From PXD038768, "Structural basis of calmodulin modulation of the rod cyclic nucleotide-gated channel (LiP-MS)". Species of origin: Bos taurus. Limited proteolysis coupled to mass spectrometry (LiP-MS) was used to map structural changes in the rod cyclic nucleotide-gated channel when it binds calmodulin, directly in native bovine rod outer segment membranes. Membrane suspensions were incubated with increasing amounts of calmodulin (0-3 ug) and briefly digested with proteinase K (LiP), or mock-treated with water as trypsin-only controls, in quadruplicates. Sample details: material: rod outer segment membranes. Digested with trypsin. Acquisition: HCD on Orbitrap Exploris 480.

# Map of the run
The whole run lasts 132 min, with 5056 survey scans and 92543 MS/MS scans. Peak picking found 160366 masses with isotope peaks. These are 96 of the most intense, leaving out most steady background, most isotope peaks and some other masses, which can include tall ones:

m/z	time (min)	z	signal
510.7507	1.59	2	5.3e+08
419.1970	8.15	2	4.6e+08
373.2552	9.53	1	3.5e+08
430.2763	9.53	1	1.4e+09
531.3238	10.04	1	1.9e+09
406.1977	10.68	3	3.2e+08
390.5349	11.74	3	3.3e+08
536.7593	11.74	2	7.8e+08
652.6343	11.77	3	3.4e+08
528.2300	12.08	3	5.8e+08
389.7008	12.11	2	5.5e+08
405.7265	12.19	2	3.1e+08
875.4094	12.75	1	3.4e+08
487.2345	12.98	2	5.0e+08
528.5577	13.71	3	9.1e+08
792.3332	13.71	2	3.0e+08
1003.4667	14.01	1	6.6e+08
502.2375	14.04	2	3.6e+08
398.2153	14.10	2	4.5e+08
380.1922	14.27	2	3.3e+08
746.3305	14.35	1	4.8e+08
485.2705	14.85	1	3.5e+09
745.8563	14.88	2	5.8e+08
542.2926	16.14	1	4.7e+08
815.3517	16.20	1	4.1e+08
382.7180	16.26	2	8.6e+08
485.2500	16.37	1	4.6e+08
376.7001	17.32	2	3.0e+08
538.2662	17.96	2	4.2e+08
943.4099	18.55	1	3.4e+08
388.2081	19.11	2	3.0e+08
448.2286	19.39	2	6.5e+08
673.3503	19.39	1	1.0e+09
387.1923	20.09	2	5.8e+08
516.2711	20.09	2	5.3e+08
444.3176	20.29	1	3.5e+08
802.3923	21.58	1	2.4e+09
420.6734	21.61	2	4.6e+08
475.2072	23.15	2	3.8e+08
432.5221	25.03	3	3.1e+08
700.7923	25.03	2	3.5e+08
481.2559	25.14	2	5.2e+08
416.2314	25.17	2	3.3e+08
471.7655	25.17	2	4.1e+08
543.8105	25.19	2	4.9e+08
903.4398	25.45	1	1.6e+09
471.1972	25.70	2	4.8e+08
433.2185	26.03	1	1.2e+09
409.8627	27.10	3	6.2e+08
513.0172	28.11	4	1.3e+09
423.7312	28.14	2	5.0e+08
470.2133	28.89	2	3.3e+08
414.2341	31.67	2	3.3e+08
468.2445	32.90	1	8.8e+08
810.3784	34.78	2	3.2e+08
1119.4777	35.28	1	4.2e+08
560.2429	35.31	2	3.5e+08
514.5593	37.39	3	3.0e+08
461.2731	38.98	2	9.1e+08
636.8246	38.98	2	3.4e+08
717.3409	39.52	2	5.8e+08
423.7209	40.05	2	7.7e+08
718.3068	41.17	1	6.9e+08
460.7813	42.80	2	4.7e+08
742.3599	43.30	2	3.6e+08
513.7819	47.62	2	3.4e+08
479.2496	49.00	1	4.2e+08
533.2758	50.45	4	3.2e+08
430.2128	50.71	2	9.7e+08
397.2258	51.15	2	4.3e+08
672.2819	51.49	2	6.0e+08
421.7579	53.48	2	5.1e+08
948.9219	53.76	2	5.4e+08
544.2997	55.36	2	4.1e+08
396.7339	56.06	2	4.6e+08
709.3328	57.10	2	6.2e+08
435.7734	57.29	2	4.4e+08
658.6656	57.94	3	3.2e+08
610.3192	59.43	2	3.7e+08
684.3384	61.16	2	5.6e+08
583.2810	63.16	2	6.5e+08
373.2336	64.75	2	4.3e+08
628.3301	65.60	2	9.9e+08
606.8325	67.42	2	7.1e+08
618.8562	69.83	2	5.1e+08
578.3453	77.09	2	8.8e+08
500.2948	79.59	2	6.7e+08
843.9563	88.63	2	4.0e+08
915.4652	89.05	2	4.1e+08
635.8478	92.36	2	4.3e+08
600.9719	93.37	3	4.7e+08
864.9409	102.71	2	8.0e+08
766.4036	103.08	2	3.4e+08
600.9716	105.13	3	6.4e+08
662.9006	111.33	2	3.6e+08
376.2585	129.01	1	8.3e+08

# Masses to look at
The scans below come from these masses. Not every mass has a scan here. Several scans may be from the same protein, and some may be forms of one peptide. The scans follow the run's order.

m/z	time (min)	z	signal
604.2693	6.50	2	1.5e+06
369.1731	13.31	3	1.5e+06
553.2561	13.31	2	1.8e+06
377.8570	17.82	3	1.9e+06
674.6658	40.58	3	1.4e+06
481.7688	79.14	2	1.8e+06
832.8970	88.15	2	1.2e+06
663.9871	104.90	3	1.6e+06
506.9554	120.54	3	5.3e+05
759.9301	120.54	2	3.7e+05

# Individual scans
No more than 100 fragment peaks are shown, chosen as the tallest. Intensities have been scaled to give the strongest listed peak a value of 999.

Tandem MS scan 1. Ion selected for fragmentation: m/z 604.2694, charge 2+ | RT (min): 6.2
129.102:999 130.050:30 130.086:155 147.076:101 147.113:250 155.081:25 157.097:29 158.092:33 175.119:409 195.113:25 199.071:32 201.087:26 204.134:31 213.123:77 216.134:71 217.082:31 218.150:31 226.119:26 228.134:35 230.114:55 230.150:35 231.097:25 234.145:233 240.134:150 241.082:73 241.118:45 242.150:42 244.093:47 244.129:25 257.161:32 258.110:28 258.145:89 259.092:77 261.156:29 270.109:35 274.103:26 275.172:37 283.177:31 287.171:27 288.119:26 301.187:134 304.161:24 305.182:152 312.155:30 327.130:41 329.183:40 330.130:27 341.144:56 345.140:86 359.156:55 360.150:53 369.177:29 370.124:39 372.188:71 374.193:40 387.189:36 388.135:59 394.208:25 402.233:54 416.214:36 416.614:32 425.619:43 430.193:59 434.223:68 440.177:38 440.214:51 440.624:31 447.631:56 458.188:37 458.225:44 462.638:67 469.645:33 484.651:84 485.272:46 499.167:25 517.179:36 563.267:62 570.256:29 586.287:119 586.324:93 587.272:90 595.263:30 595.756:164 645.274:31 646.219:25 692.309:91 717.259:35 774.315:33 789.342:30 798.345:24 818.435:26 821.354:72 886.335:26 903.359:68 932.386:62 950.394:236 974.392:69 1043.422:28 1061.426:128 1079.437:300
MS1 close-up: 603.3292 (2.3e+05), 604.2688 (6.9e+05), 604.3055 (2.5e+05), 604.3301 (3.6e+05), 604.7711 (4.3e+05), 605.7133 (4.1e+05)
Likeliest peptide: KEEEEEEASK [99%]
Source protein: Alpha-internexin (INA, Q08DH7)
Ions assigned:
y1-H2O: 129.102
y1-NH3: 130.086
y1: 147.113
y2-H2O: 216.134
a2: 230.150
y2: 234.145
b2-H2O: 240.134
b2-NH3: 241.118
b2: 258.145
int. EAS-H2O: 270.109
y3-H2O: 287.171
int. EAS: 288.119
y3: 305.182
int. EEA: 330.130
b3-H2O: 369.177
int. EEE-H2O: 370.124
b3: 387.189
int. EEE: 388.135
y4-H2O: 416.214
y4: 434.223
int. EEEE: 517.179
y5: 563.267
prec-H2O 2+: 595.263
prec-NH3 2+: 595.756
b5: 645.274
y6: 692.309
b6: 774.315
y7: 821.354
b7-NH3: 886.335
b7: 903.359
y8-H2O: 932.386
y8: 950.394
b8: 974.392
b9-H2O: 1043.422
b9: 1061.426
y9: 1079.437

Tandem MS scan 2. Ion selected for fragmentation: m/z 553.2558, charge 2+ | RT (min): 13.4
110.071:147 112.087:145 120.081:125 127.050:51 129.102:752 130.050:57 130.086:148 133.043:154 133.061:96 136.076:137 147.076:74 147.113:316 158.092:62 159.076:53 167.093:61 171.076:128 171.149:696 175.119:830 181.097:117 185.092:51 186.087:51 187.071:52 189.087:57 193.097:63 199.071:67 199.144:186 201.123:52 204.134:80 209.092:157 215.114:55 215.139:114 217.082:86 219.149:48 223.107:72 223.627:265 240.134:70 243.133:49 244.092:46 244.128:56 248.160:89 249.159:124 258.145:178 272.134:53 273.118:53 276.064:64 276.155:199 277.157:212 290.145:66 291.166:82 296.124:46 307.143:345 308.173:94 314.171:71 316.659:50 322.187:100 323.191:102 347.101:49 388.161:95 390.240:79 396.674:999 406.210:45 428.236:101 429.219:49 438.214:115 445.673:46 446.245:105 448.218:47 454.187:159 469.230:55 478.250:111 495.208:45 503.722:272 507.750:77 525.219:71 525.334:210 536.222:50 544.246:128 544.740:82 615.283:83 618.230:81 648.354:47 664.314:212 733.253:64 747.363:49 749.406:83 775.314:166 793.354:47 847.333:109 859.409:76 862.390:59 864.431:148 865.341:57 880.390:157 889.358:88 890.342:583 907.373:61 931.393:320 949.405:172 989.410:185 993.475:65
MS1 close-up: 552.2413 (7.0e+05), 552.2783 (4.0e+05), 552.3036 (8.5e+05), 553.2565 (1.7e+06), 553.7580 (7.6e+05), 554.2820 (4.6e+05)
Likeliest peptide: VVDC(+57.02)ADRDR [99%]
Source protein: ADP-ribosylation factor 6 (ARF6, A0AAA9TT41)
Ions assigned:
immonium R-NH3: 112.087
immonium C(cam): 133.043
y1-NH3: 158.092
int. AD-CO: 159.076
a2: 171.149
y1: 175.119
int. AD: 187.071
b2: 199.144
y2-H2O: 272.134
y2-NH3: 273.118
int. DC(+57.02): 276.064
y2: 290.145
b3: 314.171
y5 2+: 316.659
int. DC(+57.02)A: 347.101
y6-NH3 2+: 388.161
y6 2+: 396.674
y3-H2O: 428.236
y3-NH3: 429.219
y7-NH3 2+: 445.673
y3: 446.245
y7 2+: 454.187
y8-NH3 2+: 495.208
y8 2+: 503.722
prec-H2O 2+: 544.246
prec-NH3 2+: 544.740
y5-NH3: 615.283
y6-NH3: 775.314
y7-H2O: 889.358
y7-NH3: 890.342
y7: 907.373
b8: 931.393
y8-NH3: 989.410

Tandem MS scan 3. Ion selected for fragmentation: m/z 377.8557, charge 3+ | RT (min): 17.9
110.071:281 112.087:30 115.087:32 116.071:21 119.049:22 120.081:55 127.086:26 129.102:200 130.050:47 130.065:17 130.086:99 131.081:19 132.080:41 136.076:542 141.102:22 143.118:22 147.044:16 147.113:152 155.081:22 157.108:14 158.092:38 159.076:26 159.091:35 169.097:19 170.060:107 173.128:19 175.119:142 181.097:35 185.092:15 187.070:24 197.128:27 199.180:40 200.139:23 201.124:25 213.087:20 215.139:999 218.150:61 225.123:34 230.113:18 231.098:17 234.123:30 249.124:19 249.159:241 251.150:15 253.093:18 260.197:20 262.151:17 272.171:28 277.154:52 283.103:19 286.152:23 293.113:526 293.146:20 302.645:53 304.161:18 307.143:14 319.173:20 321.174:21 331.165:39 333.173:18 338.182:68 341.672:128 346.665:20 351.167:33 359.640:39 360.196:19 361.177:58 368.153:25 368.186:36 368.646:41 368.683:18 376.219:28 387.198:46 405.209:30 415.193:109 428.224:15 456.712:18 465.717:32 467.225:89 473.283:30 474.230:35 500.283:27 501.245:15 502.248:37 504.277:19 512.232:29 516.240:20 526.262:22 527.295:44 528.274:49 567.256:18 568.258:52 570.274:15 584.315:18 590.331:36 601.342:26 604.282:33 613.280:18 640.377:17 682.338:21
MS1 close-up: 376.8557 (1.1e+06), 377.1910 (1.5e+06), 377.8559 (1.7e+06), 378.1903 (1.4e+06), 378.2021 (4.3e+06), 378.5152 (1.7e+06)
Likeliest peptide: REEIHEYR [80%]
Source protein: Alpha-internexin (INA, Q08DH7), if the peptide is right
Ions assigned:
immonium H: 110.071
immonium R-NH3: 112.087
immonium Y: 136.076
y1-H2O: 157.108
y1-NH3: 158.092
y1: 175.119
b2: 286.152
y4 2+: 302.645
b5 2+: 333.173
y2: 338.182
a3: 387.198
b3: 415.193
y3: 467.225
a4: 500.283
b4: 528.274
y4: 604.282

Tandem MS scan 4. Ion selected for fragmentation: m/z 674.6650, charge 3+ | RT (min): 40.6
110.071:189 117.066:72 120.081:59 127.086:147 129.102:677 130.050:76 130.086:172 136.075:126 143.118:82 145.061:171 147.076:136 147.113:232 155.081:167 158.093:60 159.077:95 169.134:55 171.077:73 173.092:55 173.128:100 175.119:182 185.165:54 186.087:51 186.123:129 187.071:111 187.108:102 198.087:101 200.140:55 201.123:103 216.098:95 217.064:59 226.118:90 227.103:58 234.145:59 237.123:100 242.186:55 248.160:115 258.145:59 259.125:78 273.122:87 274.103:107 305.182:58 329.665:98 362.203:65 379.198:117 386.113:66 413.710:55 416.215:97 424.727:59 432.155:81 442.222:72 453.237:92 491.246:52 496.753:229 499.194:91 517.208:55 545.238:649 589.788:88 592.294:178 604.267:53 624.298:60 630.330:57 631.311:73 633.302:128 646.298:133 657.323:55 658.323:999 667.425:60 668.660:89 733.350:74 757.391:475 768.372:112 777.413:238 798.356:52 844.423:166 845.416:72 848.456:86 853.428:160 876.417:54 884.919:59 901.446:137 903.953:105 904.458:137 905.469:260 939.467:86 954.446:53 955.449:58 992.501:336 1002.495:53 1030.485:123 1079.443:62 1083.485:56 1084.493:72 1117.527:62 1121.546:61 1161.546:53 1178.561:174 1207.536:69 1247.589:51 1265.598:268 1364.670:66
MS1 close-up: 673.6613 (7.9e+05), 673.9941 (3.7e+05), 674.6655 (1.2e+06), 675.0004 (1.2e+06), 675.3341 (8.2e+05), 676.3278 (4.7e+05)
Against scan 1, the neutral mass is about 814.45 Da heavier. The peaks in common include scan 1's y1, y2, y3 and y9.
Likeliest peptide: GSATGLSLKKEEEEEEASK [99%]
Source protein: Alpha-internexin (INA, Q08DH7)
Ions assigned:
a2: 117.066
y1-H2O: 129.102
y1-NH3: 130.086
b2: 145.061
y1: 147.113
b3-H2O: 198.087
b3: 216.098
y2: 234.145
y3: 305.182
y4-H2O: 416.215
y10 2+: 604.267
prec-H2O 3+: 668.660
y13 2+: 768.372
y15-H2O 2+: 844.423
y15 2+: 853.428
y16 2+: 903.953
y16 2+ isotope: 904.458
y17 2+: 939.467
y9: 1079.443
y10: 1207.536

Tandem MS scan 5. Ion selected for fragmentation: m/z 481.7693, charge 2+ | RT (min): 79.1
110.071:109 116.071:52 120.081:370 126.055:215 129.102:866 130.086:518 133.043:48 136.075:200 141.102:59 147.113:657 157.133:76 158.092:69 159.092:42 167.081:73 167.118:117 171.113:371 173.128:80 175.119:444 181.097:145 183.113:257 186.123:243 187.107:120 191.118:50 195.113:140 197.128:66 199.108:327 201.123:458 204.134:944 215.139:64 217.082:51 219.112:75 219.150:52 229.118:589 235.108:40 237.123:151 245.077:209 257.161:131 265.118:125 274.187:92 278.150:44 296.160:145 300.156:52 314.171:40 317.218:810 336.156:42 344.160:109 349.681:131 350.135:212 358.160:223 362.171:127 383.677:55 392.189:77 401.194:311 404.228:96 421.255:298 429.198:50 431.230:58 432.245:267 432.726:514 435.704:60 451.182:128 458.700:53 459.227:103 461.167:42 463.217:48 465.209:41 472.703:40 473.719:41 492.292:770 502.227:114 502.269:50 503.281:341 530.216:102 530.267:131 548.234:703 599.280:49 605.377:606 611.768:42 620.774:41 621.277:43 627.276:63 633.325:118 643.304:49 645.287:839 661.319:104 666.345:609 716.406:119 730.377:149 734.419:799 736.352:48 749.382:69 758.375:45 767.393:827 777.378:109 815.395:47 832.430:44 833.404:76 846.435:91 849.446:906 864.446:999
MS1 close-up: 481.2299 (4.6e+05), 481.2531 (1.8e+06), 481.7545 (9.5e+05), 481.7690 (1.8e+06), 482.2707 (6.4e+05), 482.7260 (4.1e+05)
Likeliest peptide: LDELAFVR [99%]
Source protein: Alpha-internexin (INA, Q08DH7)
Ions assigned:
immonium F: 120.081
y1-NH3: 158.092
y1: 175.119
a2: 201.123
b2: 229.118
y2-NH3: 257.161
y2: 274.187
int. ELA-H2O: 296.160
int. ELA: 314.171
b3: 358.160
y3-NH3: 404.228
y3: 421.255
int. DELA: 429.198
y4: 492.292
y5: 605.377
y6-H2O: 716.406
y6: 734.419
y7: 849.446

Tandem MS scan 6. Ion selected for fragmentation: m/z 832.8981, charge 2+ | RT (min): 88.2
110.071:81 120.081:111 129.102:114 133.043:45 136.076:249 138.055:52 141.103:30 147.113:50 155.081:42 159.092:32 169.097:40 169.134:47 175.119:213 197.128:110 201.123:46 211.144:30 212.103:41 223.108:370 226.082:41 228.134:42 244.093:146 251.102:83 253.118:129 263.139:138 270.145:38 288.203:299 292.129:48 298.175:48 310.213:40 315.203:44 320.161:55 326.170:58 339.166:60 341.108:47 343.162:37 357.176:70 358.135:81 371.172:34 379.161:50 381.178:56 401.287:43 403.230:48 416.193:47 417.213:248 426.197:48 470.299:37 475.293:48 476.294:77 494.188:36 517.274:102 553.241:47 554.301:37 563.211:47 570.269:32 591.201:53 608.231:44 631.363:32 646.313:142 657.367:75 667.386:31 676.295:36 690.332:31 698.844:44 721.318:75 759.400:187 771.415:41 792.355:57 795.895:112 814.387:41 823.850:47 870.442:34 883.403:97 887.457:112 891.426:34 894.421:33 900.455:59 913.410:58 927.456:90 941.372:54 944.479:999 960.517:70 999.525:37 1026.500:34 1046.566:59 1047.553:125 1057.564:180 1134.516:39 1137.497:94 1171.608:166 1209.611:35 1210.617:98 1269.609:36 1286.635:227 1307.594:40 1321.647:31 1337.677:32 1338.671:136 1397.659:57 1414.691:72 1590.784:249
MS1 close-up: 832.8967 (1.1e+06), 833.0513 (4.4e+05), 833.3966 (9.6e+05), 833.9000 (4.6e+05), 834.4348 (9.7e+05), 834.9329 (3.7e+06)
Likeliest peptide: SYQDNIGQLENDLR [99%]
Source protein: Alpha-internexin (INA, Q08DH7)
Ions assigned:
immonium Y: 136.076
y1: 175.119
a2: 223.108
int. NI: 228.134
int. QD: 244.093
b2: 251.102
y2: 288.203
int. YQ: 292.129
int. LEN-H2O: 339.166
int. DNI: 343.162
int. LEN: 357.176
int. QDN: 358.135
b3: 379.161
y3: 403.230
b4: 494.188
y4: 517.274
b5-NH3: 591.201
b5: 608.231
y5: 646.313
y12-H2O 2+: 698.844
b6: 721.318
y6: 759.400
y7: 887.457
y8-NH3: 927.456
y8: 944.479
y9: 1057.564
y10: 1171.608
y11-NH3: 1269.609
y11: 1286.635
y12-NH3: 1397.659
y12: 1414.691

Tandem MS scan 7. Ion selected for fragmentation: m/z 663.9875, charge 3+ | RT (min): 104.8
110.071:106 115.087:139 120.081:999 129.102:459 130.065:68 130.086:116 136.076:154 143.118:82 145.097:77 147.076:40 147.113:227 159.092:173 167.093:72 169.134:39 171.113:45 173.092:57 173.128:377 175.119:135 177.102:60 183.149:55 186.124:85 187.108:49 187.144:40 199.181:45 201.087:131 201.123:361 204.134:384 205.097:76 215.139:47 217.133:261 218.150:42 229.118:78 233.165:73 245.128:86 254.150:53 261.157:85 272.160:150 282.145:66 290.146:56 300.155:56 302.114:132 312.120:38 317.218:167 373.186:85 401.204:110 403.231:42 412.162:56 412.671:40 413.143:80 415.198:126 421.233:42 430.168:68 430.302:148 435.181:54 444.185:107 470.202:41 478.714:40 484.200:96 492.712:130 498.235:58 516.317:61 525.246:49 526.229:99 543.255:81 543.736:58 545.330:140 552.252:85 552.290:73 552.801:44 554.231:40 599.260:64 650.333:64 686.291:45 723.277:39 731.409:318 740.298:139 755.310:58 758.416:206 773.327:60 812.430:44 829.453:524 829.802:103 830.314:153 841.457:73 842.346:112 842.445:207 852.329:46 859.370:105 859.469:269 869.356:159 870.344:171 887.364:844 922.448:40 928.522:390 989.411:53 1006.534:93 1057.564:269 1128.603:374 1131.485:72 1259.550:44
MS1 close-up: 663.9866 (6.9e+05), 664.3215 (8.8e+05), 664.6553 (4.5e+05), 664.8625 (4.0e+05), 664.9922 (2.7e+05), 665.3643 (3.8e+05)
Likeliest peptide: no reliable match
Some peaks fit a peptide that may have been co-isolated: SLAEVANQLLDR, 2+, precursor 664.86. Ions: y1 175.119, b2 201.123, b3 272.160, y2 290.146, b4 401.204, y3 403.231, y4 516.317, y6 758.416, y7 829.453, y8 928.522, y9 1057.564, y10 1128.603

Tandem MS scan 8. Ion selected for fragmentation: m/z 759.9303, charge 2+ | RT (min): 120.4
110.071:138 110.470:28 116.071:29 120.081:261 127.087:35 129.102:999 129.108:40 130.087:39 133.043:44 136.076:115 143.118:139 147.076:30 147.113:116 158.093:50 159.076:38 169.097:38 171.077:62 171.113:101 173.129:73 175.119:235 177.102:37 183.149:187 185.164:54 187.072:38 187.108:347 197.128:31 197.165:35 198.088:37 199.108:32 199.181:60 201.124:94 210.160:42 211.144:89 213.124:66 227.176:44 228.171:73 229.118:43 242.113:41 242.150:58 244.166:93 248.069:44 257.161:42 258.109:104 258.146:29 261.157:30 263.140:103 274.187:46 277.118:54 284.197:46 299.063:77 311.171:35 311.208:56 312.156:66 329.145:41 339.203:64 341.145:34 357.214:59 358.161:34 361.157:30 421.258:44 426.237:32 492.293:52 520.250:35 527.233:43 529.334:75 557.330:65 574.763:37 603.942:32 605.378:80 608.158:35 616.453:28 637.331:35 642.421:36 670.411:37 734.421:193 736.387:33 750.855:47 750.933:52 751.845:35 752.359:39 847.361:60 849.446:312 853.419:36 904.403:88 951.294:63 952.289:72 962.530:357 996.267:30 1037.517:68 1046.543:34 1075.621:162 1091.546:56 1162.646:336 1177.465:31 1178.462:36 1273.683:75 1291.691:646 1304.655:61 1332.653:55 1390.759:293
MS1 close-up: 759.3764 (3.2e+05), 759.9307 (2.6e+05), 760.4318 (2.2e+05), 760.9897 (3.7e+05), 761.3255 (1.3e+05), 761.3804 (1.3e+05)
Against scan 5, this peptide measures about 556.32 Da heavier. Shared peaks include scan 5's y1, y2, y3, y4, y5, y6 and y7.
Likeliest peptide: KVESLLDELAFVR [99%]
Source protein: Alpha-internexin (INA, Q08DH7)
Ions assigned:
immonium F: 120.081
y1-NH3: 158.093
int. SL-CO: 173.129
y1: 175.119
int. LL-CO: 199.181
int. SL: 201.124
b2-H2O: 210.160
b2-NH3: 211.144
int. LL: 227.176
b2: 228.171
int. VE: 229.118
y2-NH3: 257.161
y2: 274.187
b3-H2O: 339.203
b3: 357.214
int. LDE: 358.161
y3: 421.258
b4-H2O: 426.237
y4: 492.293
a5: 529.334
b5: 557.330
y5: 605.378
a6: 642.421
b6: 670.411
y6: 734.421
prec-H2O 2+: 750.933
y7: 849.446
y8: 962.530
y9: 1075.621
y10: 1162.646
y11-H2O: 1273.683
y11: 1291.691
y12: 1390.759

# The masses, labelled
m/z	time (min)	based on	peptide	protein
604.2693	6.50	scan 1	KEEEEEEASK	INA
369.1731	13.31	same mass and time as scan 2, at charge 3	VVDC(+57.02)ADRDR	ARF6
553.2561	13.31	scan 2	VVDC(+57.02)ADRDR	ARF6
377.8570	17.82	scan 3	REEIHEYR (uncertain)	INA, if the peptide is right
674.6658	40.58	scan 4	GSATGLSLKKEEEEEEASK	INA
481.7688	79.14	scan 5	LDELAFVR	INA
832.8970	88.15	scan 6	SYQDNIGQLENDLR	INA
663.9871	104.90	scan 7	unlabelled	-
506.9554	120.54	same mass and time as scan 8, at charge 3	KVESLLDELAFVR	INA
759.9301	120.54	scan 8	KVESLLDELAFVR	INA

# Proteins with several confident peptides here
- Scans 1, 4, 5, 6 and 8: 5 peptides of Alpha-internexin (INA, Q08DH7). These scans cover residues 216-228, 353-366 and 439-457 of its 499 residues. Scan 3 may belong here too.